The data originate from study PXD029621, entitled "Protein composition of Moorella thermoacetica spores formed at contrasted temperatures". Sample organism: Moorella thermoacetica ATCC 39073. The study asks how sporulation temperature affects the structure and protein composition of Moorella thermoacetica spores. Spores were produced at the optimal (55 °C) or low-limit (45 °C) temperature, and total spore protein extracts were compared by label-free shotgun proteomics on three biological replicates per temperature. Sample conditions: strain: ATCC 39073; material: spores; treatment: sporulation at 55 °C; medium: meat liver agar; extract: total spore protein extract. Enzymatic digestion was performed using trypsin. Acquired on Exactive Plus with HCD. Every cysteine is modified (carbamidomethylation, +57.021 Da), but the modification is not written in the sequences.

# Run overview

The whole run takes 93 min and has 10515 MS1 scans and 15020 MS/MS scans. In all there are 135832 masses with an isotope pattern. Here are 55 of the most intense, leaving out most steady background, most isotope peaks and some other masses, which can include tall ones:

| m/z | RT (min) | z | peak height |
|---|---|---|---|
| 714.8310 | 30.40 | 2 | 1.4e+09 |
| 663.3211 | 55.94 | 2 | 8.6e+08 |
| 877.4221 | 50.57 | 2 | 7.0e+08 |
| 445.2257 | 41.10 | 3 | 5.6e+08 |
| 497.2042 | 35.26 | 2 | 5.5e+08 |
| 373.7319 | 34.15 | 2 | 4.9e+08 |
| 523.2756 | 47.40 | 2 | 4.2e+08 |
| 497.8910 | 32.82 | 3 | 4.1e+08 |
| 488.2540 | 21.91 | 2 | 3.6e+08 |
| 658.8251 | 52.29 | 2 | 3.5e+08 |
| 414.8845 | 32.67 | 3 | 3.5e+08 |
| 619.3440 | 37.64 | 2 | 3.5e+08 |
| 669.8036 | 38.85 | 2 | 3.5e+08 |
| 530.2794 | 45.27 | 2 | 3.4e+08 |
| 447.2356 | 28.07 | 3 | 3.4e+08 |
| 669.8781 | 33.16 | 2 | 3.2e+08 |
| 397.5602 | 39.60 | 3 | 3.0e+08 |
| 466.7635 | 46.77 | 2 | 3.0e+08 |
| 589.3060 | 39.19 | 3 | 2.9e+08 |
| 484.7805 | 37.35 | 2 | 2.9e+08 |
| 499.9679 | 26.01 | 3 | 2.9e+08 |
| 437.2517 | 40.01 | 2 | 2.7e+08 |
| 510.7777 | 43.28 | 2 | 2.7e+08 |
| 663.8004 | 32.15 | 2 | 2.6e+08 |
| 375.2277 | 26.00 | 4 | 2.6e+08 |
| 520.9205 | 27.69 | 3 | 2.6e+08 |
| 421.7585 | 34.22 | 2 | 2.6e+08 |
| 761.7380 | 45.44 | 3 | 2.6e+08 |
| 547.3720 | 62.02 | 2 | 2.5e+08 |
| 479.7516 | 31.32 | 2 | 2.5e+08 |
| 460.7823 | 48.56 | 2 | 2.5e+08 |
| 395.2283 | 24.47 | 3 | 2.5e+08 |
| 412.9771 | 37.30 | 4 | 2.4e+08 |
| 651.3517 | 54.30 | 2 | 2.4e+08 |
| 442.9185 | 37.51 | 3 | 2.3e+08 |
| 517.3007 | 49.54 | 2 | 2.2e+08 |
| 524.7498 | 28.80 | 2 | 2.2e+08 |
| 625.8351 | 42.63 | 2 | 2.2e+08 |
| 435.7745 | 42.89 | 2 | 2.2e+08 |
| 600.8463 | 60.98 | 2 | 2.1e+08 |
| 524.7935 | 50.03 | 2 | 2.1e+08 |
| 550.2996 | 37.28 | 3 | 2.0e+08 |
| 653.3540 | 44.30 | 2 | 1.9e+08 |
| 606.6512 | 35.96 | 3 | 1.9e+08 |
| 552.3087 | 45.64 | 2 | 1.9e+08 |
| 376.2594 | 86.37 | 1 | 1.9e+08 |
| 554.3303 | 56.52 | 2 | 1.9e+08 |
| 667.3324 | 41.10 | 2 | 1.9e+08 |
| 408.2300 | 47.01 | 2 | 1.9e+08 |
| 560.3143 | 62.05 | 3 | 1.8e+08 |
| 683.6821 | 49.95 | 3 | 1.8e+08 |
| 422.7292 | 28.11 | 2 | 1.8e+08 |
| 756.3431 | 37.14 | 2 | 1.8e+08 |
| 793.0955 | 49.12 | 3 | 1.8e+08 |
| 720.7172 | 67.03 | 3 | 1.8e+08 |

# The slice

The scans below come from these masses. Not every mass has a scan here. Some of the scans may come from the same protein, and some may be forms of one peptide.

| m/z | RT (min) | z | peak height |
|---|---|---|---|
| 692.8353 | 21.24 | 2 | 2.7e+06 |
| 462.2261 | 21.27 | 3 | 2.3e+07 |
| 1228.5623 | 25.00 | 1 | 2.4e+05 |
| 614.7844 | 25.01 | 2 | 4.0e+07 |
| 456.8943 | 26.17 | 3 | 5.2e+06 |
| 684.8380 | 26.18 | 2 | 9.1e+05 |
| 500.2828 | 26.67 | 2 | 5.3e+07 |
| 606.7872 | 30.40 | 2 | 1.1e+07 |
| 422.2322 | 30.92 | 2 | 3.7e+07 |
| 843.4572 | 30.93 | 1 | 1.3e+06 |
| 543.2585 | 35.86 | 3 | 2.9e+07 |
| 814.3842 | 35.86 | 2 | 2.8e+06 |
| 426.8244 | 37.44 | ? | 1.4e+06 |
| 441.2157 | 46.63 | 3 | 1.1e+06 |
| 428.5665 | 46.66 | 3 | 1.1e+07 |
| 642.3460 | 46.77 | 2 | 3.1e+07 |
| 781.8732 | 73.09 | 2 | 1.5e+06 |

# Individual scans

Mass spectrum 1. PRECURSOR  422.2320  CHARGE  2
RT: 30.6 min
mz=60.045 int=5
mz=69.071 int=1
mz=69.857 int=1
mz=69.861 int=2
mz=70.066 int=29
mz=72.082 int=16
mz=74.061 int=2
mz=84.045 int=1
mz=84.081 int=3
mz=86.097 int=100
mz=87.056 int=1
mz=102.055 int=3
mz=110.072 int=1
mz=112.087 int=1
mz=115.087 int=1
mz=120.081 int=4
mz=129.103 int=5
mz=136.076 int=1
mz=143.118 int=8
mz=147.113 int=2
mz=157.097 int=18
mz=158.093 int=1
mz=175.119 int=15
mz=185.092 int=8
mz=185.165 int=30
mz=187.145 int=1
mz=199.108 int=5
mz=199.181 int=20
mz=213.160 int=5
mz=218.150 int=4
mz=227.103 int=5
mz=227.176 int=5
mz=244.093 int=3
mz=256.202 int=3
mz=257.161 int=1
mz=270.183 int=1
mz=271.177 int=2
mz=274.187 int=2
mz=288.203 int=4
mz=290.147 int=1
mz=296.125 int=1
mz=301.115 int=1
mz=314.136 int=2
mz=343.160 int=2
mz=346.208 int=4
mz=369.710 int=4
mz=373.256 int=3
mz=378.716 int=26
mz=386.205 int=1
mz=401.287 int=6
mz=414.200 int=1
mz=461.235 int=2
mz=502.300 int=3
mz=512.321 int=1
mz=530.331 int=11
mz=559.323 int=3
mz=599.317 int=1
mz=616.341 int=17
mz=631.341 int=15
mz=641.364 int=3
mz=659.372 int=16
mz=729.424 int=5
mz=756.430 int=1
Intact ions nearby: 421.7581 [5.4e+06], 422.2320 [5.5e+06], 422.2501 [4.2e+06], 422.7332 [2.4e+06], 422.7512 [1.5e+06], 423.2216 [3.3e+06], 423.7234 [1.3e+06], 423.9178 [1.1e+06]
Fragment annotation: 175.119 -> y1+ +R, 288.203 -> y2+ +I, 401.287 -> y3+ +L, 530.331 -> y4+ +E, 659.372 -> y5+ +E, 756.430 -> y6+ +P, 378.716 -> y6++, 185.092 -> b2+ +SP, 314.136 -> b3+ +E, 158.093 -> y1-NH3+, 271.177 -> y2-NH3+, 512.321 -> y4-H2O+, 641.364 -> y5-H2O+, 369.710 -> y6-H2O++, 296.125 -> b3-H2O+, 60.045 -> a1+, 157.097 -> a2+, 199.108 -> int PE-CO, 199.181 -> int LI-CO, 227.103 -> int PE, 227.176 -> int LI, 70.066 -> imm. P, 84.045 -> imm. E-H2O, 86.097 -> imm. L/I, 102.055 -> imm. E, 112.087 -> imm. R-NH3
Proposed sequence: SPEELIR
How sure: very high
Also possible: -
From: Xylose isomerase (Moth_2026, Q2RGW7)
Probable co-eluting peptide: LVGLDGAAK (2+), giving 147.113 -> y1+, 213.160 -> b2+, 218.150 -> y2+, 270.183 -> b3+, 346.208 -> y4+, 461.235 -> y5+, 631.341 -> y7+

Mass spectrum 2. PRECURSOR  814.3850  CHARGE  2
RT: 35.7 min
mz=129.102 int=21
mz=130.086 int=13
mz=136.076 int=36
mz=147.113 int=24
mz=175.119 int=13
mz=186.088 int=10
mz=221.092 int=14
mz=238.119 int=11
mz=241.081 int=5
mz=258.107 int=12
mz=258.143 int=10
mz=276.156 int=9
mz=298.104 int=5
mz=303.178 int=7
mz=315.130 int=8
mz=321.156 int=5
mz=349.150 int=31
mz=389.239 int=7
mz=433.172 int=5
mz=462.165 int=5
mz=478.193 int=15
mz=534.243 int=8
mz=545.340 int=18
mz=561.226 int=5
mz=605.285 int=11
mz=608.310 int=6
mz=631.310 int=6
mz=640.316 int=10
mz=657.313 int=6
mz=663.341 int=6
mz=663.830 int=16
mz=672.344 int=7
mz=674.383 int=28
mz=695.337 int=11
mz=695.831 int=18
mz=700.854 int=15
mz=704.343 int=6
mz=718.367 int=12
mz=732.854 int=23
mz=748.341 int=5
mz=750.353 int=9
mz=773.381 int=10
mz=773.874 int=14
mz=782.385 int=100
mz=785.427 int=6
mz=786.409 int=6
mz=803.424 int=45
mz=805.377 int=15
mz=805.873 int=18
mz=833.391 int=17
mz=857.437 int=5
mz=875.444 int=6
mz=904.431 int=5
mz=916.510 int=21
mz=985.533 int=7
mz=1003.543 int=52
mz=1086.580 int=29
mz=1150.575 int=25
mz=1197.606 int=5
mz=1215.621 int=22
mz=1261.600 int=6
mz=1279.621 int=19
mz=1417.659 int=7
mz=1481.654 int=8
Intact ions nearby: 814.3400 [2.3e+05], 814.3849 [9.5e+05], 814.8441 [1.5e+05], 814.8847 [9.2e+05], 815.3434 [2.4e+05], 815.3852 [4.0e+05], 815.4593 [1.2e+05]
Fragment annotation: 147.113 -> y1+ +K, 276.156 -> y2+ +E, 389.239 -> y3+ +L, 545.340 -> y4+ +R, 674.383 -> y5+ +E, 803.424 -> y6+ +E, 916.510 -> y7+ +I, 1003.543 -> y8+ +S, 1150.575 -> y9+ +M[Oxidation], 1279.621 -> y10+ +E, 640.316 -> y10++, 704.343 -> y11++ +Q, 732.854 -> y12++ +G, 221.092 -> b2+ +YG, 349.150 -> b3+ +Q, 478.193 -> b4+ +E, 1481.654 -> b12+, 129.102 -> y1-H2O+, 130.086 -> y1-NH3+, 258.143 -> y2-H2O+, 985.533 -> y8-H2O+, 1086.580 -> y9-CH4SO+, 1215.621 -> y10-CH4SO+, 1261.600 -> y10-H2O+, 608.310 -> y10-CH4SO++, 631.310 -> y10-H2O++, 672.344 -> y11-CH4SO++, 695.337 -> y11-H2O++, 695.831 -> y11-NH3++, 700.854 -> y12-CH4SO++, 1417.659 -> b12-CH4SO+, 321.156 -> a3+, 782.385 -> prec-CH4SO++, 805.377 -> prec-H2O++, 805.873 -> prec-NH3++, 186.088 -> int GQ, 258.107 -> int QE, 315.130 -> int GQE, 462.165 -> int GQEM[Oxidation], 136.076 -> imm. Y
Proposed sequence: YGQEM[Oxidation]SIEERLEK
How sure: very high
Also possible: -
From: Xylose isomerase (Moth_2026, Q2RGW7)

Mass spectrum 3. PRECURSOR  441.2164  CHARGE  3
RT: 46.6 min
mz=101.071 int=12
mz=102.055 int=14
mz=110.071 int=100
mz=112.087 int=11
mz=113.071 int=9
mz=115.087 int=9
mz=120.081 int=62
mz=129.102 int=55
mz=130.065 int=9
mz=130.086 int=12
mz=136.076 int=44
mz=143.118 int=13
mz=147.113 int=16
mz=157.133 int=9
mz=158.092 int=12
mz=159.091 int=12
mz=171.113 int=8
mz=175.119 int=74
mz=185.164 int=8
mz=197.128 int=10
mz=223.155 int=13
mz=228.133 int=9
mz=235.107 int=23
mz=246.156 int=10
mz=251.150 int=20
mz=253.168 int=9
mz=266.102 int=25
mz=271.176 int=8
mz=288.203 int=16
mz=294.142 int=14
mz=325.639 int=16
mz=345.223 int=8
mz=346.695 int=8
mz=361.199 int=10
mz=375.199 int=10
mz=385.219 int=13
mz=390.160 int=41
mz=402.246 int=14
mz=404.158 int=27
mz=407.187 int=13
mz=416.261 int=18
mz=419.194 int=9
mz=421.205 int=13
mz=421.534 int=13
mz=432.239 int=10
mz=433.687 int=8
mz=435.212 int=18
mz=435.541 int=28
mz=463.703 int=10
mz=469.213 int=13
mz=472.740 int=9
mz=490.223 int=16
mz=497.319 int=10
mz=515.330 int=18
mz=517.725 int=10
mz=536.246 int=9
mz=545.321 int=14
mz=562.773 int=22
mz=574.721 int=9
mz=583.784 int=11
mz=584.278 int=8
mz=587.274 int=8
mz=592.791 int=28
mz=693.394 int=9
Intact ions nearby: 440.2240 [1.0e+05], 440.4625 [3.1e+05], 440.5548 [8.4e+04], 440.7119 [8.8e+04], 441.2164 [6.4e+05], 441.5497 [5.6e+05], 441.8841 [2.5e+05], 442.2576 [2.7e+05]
Fragment annotation: 175.119 -> y1+ +R, 288.203 -> y2+ +L, 402.246 -> y3+ +N, 515.330 -> y4+ +L, 536.246 -> y8++, 592.791 -> y9++ +L, 251.150 -> b2+ +HL, 404.158 -> b6++, 517.725 -> b8++ +LN, 158.092 -> y1-NH3+, 271.176 -> y2-NH3+, 385.219 -> y3-NH3+, 497.319 -> y4-H2O+, 463.703 -> y7-NH3++, 583.784 -> y9-H2O++, 584.278 -> y9-NH3++, 361.199 -> b3-H2O+, 223.155 -> a2+, 435.212 -> prec-H2O+++, 435.541 -> prec-NH3+++, 228.133 -> int LN, 101.071 -> imm. Q, 110.071 -> imm. H, 112.087 -> imm. R-NH3, 120.081 -> imm. F
Proposed sequence: HLQNFELNLR with a calcium ion in place of two protons (+37.947 Da) (unlocalised)
How sure: high
Also possible: -
From: Xylose isomerase (Moth_2026, Q2RGW7)

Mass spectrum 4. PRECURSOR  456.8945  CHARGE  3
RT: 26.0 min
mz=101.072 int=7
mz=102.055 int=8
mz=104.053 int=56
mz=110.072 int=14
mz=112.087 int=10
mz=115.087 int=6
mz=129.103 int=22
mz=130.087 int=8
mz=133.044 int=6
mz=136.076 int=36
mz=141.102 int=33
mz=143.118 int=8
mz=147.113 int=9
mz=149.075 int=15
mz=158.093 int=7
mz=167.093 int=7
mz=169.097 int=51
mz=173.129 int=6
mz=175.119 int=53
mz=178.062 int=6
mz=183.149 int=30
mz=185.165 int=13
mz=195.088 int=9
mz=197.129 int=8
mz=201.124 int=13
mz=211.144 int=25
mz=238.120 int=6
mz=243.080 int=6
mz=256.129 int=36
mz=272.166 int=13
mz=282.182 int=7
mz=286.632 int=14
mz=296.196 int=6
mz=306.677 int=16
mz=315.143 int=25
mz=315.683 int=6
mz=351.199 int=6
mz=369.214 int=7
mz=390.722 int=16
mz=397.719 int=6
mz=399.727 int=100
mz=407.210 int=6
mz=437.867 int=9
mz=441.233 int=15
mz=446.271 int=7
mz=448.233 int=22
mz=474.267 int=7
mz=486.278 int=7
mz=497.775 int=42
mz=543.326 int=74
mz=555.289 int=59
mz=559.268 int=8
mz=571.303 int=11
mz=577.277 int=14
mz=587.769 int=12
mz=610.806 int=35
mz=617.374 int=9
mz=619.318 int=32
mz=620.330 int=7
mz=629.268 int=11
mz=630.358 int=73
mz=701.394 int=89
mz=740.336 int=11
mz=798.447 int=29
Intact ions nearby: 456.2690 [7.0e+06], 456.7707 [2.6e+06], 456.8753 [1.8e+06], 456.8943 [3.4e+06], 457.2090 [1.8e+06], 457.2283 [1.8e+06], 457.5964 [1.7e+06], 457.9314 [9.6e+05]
Fragment annotation: 175.119 -> y1+ +R, 397.719 -> y6++, 441.233 -> y7++ +S, 497.775 -> y8++ +L, 555.289 -> y9++ +D, 619.318 -> y10++ +Q, 158.093 -> y1-NH3+, 486.278 -> y4-NH3+, 610.806 -> y10-NH3++, 243.080 -> b2-NH3+, 101.072 -> imm. Q, 104.053 -> imm. M, 112.087 -> imm. R-NH3, 136.076 -> imm. Y
Proposed sequence: MQDLSYQATRR
How sure: very high
Also possible: -
From: Xylose isomerase (Moth_2026, Q2RGW7)

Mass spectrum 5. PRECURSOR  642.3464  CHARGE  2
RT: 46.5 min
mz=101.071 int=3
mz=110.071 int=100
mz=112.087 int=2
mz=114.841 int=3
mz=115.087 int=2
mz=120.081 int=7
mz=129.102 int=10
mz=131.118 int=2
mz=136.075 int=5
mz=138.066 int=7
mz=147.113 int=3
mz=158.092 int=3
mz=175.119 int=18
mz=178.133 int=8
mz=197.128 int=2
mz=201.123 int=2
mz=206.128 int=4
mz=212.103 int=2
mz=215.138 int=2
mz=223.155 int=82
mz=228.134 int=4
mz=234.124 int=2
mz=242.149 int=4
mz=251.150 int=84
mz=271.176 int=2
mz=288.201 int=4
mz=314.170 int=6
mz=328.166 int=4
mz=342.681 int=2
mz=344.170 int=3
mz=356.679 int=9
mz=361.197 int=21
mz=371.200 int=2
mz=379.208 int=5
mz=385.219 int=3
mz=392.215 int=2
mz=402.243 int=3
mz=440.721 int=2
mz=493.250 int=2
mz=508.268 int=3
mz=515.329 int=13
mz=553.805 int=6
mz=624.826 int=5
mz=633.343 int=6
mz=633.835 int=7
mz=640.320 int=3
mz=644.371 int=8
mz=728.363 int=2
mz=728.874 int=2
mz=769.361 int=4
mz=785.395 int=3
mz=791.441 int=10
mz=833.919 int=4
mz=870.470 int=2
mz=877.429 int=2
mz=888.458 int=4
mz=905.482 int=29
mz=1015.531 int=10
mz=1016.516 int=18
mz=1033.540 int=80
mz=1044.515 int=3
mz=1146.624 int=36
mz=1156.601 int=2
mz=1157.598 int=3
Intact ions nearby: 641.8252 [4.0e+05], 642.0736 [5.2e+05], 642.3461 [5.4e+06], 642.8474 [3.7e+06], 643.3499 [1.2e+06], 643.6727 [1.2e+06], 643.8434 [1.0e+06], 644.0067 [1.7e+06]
Compared with scan 3, the neutral mass is about 37.95 Da lighter. Shared peaks include scan 3's b2+, y1+, y2+, y3+ and y4+.
Fragment annotation: 175.119 -> y1+ +R, 288.201 -> y2+ +L, 402.243 -> y3+ +N, 515.329 -> y4+ +L, 644.371 -> y5+ +E, 791.441 -> y6+ +F, 905.482 -> y7+ +N, 1033.540 -> y8+ +Q, 1146.624 -> y9+ +L, 251.150 -> b2+ +HL, 379.208 -> b3+ +Q, 493.250 -> b4+ +N, 640.320 -> b5+ +F, 769.361 -> b6+ +E, 158.092 -> y1-NH3+, 271.176 -> y2-NH3+, 385.219 -> y3-NH3+, 888.458 -> y7-NH3+, 1015.531 -> y8-H2O+, 1016.516 -> y8-NH3+, 508.268 -> y8-H2O++, 361.197 -> b3-H2O+, 223.155 -> a2+, 633.343 -> prec-H2O++, 633.835 -> prec-NH3++, 228.134 -> int LN, 242.149 -> int LQ, 101.071 -> imm. Q, 110.071 -> imm. H, 112.087 -> imm. R-NH3, 120.081 -> imm. F
Proposed sequence: HLQNFELNLR
How sure: very high
Also possible: -
From: Xylose isomerase (Moth_2026, Q2RGW7)

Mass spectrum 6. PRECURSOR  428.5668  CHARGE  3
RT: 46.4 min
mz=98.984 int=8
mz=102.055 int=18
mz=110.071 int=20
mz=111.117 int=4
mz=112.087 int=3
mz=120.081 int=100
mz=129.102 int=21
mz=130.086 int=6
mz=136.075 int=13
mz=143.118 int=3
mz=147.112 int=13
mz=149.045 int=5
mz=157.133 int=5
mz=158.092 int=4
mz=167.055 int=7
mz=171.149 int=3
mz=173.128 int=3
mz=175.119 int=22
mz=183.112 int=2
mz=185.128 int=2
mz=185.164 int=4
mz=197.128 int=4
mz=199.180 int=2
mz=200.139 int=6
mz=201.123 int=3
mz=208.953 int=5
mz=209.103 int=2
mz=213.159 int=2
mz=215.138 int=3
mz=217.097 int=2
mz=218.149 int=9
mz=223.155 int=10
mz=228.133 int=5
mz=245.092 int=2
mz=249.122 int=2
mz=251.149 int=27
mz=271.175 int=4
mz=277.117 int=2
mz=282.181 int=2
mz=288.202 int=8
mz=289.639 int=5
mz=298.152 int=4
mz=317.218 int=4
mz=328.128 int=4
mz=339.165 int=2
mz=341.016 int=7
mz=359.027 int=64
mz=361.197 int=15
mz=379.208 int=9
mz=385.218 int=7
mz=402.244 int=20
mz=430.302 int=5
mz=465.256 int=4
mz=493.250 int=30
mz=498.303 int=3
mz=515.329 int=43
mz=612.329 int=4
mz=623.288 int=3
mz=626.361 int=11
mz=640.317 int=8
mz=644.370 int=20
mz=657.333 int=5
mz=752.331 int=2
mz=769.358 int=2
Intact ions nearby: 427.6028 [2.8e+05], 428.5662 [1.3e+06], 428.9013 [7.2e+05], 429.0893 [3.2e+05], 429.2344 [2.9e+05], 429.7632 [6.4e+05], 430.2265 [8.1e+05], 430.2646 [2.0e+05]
The same neutral mass as scan 5, at another charge and at about the same time. Shared peaks include that scan's b4+, b5+, b6+, y1+, y2+, y3+, y4+ and y5+.
Fragment annotation: 175.119 -> y1+ +R, 288.202 -> y2+ +L, 402.244 -> y3+ +N, 515.329 -> y4+ +L, 644.370 -> y5+ +E, 251.149 -> b2+ +HL, 379.208 -> b3+ +Q, 493.250 -> b4+ +N, 640.317 -> b5+ +F, 769.358 -> b6+ +E, 158.092 -> y1-NH3+, 271.175 -> y2-NH3+, 385.218 -> y3-NH3+, 498.303 -> y4-NH3+, 626.361 -> y5-H2O+, 361.197 -> b3-H2O+, 623.288 -> b5-NH3+, 752.331 -> b6-NH3+, 223.155 -> a2+, 465.256 -> a4+, 200.139 -> int LN-CO, 228.133 -> int LN, 249.122 -> int FE-CO, 277.117 -> int FE, 102.055 -> imm. E, 110.071 -> imm. H, 112.087 -> imm. R-NH3, 120.081 -> imm. F
Proposed sequence: HLQNFELNLR
How sure: very high
Also possible: -
From: Xylose isomerase (Moth_2026, Q2RGW7)

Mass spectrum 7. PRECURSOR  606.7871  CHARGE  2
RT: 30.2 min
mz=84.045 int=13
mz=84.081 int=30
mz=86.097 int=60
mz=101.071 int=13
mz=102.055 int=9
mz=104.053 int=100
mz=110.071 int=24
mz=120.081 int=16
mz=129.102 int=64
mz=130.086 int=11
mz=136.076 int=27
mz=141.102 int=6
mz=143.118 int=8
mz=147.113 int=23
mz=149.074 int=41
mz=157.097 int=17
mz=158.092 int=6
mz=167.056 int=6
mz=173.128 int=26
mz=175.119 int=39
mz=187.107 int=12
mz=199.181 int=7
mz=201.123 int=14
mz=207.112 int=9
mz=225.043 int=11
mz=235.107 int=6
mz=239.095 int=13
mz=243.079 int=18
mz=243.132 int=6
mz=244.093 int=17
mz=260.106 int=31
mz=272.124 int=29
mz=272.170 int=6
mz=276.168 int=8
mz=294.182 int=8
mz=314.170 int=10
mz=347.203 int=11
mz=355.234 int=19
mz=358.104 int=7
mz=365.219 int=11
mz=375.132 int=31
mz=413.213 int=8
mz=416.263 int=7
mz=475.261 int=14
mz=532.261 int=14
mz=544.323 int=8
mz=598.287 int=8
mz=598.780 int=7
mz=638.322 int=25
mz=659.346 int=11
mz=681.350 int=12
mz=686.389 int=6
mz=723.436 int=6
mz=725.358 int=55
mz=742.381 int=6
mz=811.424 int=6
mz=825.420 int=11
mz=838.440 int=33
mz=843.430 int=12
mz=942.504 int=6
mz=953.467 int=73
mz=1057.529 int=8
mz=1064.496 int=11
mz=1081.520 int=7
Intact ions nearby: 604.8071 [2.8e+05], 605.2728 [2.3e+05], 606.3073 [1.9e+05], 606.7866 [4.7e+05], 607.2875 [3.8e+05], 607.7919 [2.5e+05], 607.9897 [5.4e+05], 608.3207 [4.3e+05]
Fragment annotation: 175.119 -> y1+ +R, 276.168 -> y2+ +T, 347.203 -> y3+ +A, 475.261 -> y4+ +Q, 638.322 -> y5+ +Y, 725.358 -> y6+ +S, 838.440 -> y7+ +L, 953.467 -> y8+ +D, 1081.520 -> y9+ +Q, 260.106 -> b2+ +MQ, 375.132 -> b3+ +D, 158.092 -> y1-NH3+, 1064.496 -> y9-NH3+, 532.261 -> y9-H2O++, 243.079 -> b2-NH3+, 358.104 -> b3-NH3+, 173.128 -> int LS-CO, 201.123 -> int LS, 244.093 -> int QD, 84.045 -> imm. Q-NH3, 86.097 -> imm. L/I, 101.071 -> imm. Q, 104.053 -> imm. M, 136.076 -> imm. Y
Proposed sequence: MQDLSYQATR
How sure: very high
Also possible: -
From: Xylose isomerase (Moth_2026, Q2RGW7)

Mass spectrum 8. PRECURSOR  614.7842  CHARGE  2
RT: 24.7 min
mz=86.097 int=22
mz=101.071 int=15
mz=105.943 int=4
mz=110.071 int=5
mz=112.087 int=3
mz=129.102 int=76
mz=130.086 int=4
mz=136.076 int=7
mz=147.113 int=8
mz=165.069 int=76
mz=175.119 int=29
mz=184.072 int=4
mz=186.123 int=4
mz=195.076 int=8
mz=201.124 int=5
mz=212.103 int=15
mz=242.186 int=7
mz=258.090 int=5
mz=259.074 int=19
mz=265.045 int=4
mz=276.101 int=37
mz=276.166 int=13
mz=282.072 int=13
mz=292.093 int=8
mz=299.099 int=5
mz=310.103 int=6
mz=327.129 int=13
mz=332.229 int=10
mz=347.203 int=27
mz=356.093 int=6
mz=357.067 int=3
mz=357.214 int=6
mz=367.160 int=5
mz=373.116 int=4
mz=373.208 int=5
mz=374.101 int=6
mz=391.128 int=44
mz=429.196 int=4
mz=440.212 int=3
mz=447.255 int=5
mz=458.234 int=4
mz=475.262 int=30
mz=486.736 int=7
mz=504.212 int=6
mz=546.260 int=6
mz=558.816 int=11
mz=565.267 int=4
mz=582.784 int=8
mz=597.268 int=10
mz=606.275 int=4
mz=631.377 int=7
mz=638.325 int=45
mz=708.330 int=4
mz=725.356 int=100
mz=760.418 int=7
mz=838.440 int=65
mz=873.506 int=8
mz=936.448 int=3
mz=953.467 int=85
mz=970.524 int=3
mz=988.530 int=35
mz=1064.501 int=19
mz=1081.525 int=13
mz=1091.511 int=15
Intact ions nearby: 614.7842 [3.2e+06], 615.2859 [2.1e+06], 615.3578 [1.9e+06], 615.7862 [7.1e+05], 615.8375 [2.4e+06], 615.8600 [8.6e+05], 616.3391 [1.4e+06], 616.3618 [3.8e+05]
Against scan 7, this peptide measures about 15.99 Da heavier. Recurring here: scan 7's y2+, y3+, y4+, y5+, y6+, y7+, y8+ and y9+. Moved by the same mass: that scan's b2+ to 276.101, b3+ to 391.128.
Fragment annotation: 175.119 -> y1+ +R, 276.166 -> y2+ +T, 347.203 -> y3+ +A, 475.262 -> y4+ +Q, 638.325 -> y5+ +Y, 725.356 -> y6+ +S, 838.440 -> y7+ +L, 953.467 -> y8+ +D, 1081.525 -> y9+ +Q, 276.101 -> b2+ +M[Oxidation]Q, 391.128 -> b3+ +D, 504.212 -> b4+ +L, 458.234 -> y4-NH3+, 708.330 -> y6-NH3+, 936.448 -> y8-NH3+, 1064.501 -> y9-NH3+, 212.103 -> b2-CH4SO+, 258.090 -> b2-H2O+, 259.074 -> b2-NH3+, 327.129 -> b3-CH4SO+, 373.116 -> b3-H2O+, 374.101 -> b3-NH3+, 440.212 -> b4-CH4SO+, 582.784 -> prec-CH4SO++, 606.275 -> prec-NH3++, 201.124 -> int LS, 86.097 -> imm. L/I, 101.071 -> imm. Q, 112.087 -> imm. R-NH3, 136.076 -> imm. Y
Proposed sequence: M[Oxidation]QDLSYQATR
How sure: very high
Also possible: -
From: Xylose isomerase (Moth_2026, Q2RGW7)

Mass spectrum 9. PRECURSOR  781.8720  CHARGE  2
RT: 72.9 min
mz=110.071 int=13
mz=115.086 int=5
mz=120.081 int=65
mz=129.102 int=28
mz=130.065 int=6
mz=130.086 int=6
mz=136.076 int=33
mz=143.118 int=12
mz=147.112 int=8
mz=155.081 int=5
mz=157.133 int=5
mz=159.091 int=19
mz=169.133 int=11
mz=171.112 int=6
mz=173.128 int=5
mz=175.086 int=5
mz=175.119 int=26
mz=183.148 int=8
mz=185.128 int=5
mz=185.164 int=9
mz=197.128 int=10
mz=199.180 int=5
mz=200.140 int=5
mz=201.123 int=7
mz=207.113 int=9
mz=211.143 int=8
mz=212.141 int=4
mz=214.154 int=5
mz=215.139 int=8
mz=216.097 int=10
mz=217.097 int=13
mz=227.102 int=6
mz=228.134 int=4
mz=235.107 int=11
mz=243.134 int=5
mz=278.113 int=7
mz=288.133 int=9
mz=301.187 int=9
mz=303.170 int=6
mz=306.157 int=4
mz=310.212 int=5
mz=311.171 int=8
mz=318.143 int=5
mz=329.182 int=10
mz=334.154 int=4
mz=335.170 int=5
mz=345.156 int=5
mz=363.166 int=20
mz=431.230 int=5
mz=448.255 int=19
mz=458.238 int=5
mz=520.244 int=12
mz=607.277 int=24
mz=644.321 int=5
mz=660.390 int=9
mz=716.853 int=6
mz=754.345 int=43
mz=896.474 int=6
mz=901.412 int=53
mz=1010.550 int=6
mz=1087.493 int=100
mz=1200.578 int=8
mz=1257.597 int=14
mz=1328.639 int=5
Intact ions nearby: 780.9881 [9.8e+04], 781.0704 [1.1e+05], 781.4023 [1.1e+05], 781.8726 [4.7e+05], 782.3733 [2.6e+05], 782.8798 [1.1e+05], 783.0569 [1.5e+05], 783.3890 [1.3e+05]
Fragment annotation: 175.119 -> y1+ +R, 520.244 -> y5+, 607.277 -> y6+ +S, 754.345 -> y7+ +F, 901.412 -> y8+ +F, 1087.493 -> y9+ +W, 1200.578 -> y10+ +I, 1257.597 -> y11+ +G, 1328.639 -> y12+ +A, 235.107 -> b2+ +FS, 363.166 -> b4+ +AG, 217.097 -> b2-H2O+, 288.133 -> b3-H2O+, 345.156 -> b4-H2O+, 458.238 -> b5-H2O+, 644.321 -> b6-H2O+, 207.113 -> a2+, 335.170 -> a4+, 143.118 -> int GI-CO, 171.112 -> int GI, 216.097 -> int SAG, 306.157 -> int WF-CO, 329.182 -> int SAGI, 334.154 -> int WF, 120.081 -> imm. F, 159.091 -> imm. W
Proposed sequence: FSAGIWFFSGSNSR
How sure: very high
Also possible: -
From: Xylose isomerase (Moth_2026, Q2RGW7)

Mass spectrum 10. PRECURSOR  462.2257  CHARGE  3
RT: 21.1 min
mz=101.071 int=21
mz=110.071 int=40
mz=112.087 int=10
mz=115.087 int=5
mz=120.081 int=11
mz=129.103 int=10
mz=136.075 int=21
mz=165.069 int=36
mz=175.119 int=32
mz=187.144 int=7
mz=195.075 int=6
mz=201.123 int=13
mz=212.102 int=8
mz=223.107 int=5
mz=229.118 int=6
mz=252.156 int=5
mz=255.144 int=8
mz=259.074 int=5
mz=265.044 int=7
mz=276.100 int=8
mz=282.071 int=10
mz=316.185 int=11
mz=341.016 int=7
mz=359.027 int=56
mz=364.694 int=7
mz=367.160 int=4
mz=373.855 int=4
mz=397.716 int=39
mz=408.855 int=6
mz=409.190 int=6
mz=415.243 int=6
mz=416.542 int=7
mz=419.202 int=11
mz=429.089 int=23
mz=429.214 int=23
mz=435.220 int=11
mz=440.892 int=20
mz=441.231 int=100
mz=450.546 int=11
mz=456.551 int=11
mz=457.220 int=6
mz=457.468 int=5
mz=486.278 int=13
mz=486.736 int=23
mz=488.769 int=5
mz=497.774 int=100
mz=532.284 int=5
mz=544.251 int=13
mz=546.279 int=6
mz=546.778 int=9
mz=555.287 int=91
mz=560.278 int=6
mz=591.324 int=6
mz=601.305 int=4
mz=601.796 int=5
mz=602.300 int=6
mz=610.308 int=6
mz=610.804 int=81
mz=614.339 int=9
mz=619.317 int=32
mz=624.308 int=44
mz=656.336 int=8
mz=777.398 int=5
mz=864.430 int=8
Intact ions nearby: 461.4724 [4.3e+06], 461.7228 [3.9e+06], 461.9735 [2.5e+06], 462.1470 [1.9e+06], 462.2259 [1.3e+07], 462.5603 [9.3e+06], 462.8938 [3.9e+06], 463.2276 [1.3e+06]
Relative to scan 4, the neutral mass is about 15.99 Da heavier. Recurring here: that scan's y1+, y6++, y7++, y8++, y9++ and y10++.
Fragment annotation: 175.119 -> y1+ +R, 252.156 -> y4++ +ATR, 316.185 -> y5++ +Q, 397.716 -> y6++ +Y, 441.231 -> y7++ +S, 497.774 -> y8++ +L, 555.287 -> y9++ +D, 619.317 -> y10++ +Q, 276.100 -> b2+ +M[Oxidation]Q, 415.243 -> y3-NH3+, 486.278 -> y4-NH3+, 614.339 -> y5-NH3+, 777.398 -> y6-NH3+, 864.430 -> y7-NH3+, 488.769 -> y8-H2O++, 546.279 -> y9-H2O++, 546.778 -> y9-NH3++, 610.308 -> y10-H2O++, 610.804 -> y10-NH3++, 212.102 -> b2-CH4SO+, 259.074 -> b2-NH3+, 440.892 -> prec-CH4SO+++, 456.551 -> prec-NH3+++, 201.123 -> int LS, 229.118 -> int DL, 101.071 -> imm. Q, 112.087 -> imm. R-NH3, 136.075 -> imm. Y
Proposed sequence: M[Oxidation]QDLSYQATRR
How sure: very high
Also possible: -
From: Xylose isomerase (Moth_2026, Q2RGW7)

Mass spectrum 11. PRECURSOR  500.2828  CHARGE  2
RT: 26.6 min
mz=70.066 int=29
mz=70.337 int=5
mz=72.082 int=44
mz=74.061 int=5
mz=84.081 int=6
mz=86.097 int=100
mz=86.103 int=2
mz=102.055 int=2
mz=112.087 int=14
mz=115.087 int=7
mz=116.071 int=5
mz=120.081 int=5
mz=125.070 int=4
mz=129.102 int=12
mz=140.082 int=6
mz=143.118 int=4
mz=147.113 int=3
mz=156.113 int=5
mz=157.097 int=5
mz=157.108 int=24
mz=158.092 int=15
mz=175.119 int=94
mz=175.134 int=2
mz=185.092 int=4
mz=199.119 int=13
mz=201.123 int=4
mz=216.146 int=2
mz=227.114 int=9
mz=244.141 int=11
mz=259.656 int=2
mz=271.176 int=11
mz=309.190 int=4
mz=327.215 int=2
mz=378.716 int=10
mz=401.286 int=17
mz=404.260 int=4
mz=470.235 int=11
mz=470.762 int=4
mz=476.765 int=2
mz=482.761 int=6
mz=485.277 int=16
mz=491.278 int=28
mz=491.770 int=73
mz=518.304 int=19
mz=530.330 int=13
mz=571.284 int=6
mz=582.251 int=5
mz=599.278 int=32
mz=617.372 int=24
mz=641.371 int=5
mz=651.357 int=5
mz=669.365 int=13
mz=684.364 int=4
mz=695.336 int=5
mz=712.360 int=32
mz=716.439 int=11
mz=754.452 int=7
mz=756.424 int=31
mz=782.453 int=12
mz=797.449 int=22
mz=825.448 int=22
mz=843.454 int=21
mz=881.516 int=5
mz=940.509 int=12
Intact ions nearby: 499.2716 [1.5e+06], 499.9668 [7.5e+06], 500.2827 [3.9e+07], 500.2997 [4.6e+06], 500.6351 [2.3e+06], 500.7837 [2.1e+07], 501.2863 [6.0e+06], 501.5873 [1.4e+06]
Against scan 1, the neutral mass is about 156.10 Da heavier. The peaks in common include scan 1's y1+, y3+, y4+, y6+ and y6++. Shifted by that mass: that scan's b3+ to 470.235 (b4+ here).
Fragment annotation: 175.119 -> y1+ +R, 401.286 -> y3+ +LI, 530.330 -> y4+ +E, 756.424 -> y6+ +PE, 378.716 -> y6++, 843.454 -> y7+ +S, 244.141 -> b2+ +RS, 470.235 -> b4+ +PE, 599.278 -> b5+ +E, 712.360 -> b6+ +L, 825.448 -> b7+ +I, 157.108 -> y1-H2O+, 158.092 -> y1-NH3+, 271.176 -> y2-NH3+, 227.114 -> b2-NH3+, 582.251 -> b5-NH3+, 695.336 -> b6-NH3+, 216.146 -> a2+, 571.284 -> a5+, 684.364 -> a6+, 797.449 -> a7+, 491.278 -> prec-H2O++, 491.770 -> prec-NH3++, 157.097 -> int SP-CO, 185.092 -> int SP, 70.066 -> imm. P, 86.097 -> imm. L/I, 102.055 -> imm. E, 112.087 -> imm. R-NH3
Proposed sequence: RSPEELIR
How sure: very high
Also possible: -
From: Xylose isomerase (Moth_2026, Q2RGW7)

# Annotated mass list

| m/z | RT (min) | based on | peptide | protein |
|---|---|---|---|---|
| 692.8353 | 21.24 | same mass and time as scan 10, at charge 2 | M[Oxidation]QDLSYQATRR | Xylose isomerase (Q2RGW7) |
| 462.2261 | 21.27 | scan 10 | M[Oxidation]QDLSYQATRR | Xylose isomerase (Q2RGW7) |
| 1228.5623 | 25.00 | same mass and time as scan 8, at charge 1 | M[Oxidation]QDLSYQATR | Xylose isomerase (Q2RGW7) |
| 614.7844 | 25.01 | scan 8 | M[Oxidation]QDLSYQATR | Xylose isomerase (Q2RGW7) |
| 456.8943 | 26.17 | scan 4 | MQDLSYQATRR | Xylose isomerase (Q2RGW7) |
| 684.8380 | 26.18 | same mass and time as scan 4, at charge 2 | MQDLSYQATRR | Xylose isomerase (Q2RGW7) |
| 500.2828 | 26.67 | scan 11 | RSPEELIR | Xylose isomerase (Q2RGW7) |
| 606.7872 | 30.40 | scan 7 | MQDLSYQATR | Xylose isomerase (Q2RGW7) |
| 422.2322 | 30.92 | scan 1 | SPEELIR | Xylose isomerase (Q2RGW7) |
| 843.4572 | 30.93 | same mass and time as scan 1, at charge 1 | SPEELIR | Xylose isomerase (Q2RGW7) |
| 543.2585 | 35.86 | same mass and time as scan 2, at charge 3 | YGQEM[Oxidation]SIEERLEK | Xylose isomerase (Q2RGW7) |
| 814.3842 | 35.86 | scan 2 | YGQEM[Oxidation]SIEERLEK | Xylose isomerase (Q2RGW7) |
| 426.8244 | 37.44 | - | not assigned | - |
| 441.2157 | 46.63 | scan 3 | HLQNFELNLR with a calcium ion in place of two protons (+37.947 Da) (unlocalised) | Xylose isomerase (Q2RGW7) |
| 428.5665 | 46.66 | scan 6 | HLQNFELNLR | Xylose isomerase (Q2RGW7) |
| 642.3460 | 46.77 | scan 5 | HLQNFELNLR | Xylose isomerase (Q2RGW7) |
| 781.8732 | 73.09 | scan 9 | FSAGIWFFSGSNSR | Xylose isomerase (Q2RGW7) |

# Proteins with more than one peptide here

- Scans 1, 2, 3, 4, 5, 6, 7, 8, 9, 10 and 11: 7 peptides of Xylose isomerase (Moth_2026, Q2RGW7). These scans cover residues 1-42 and 47-59 of its 380 residues.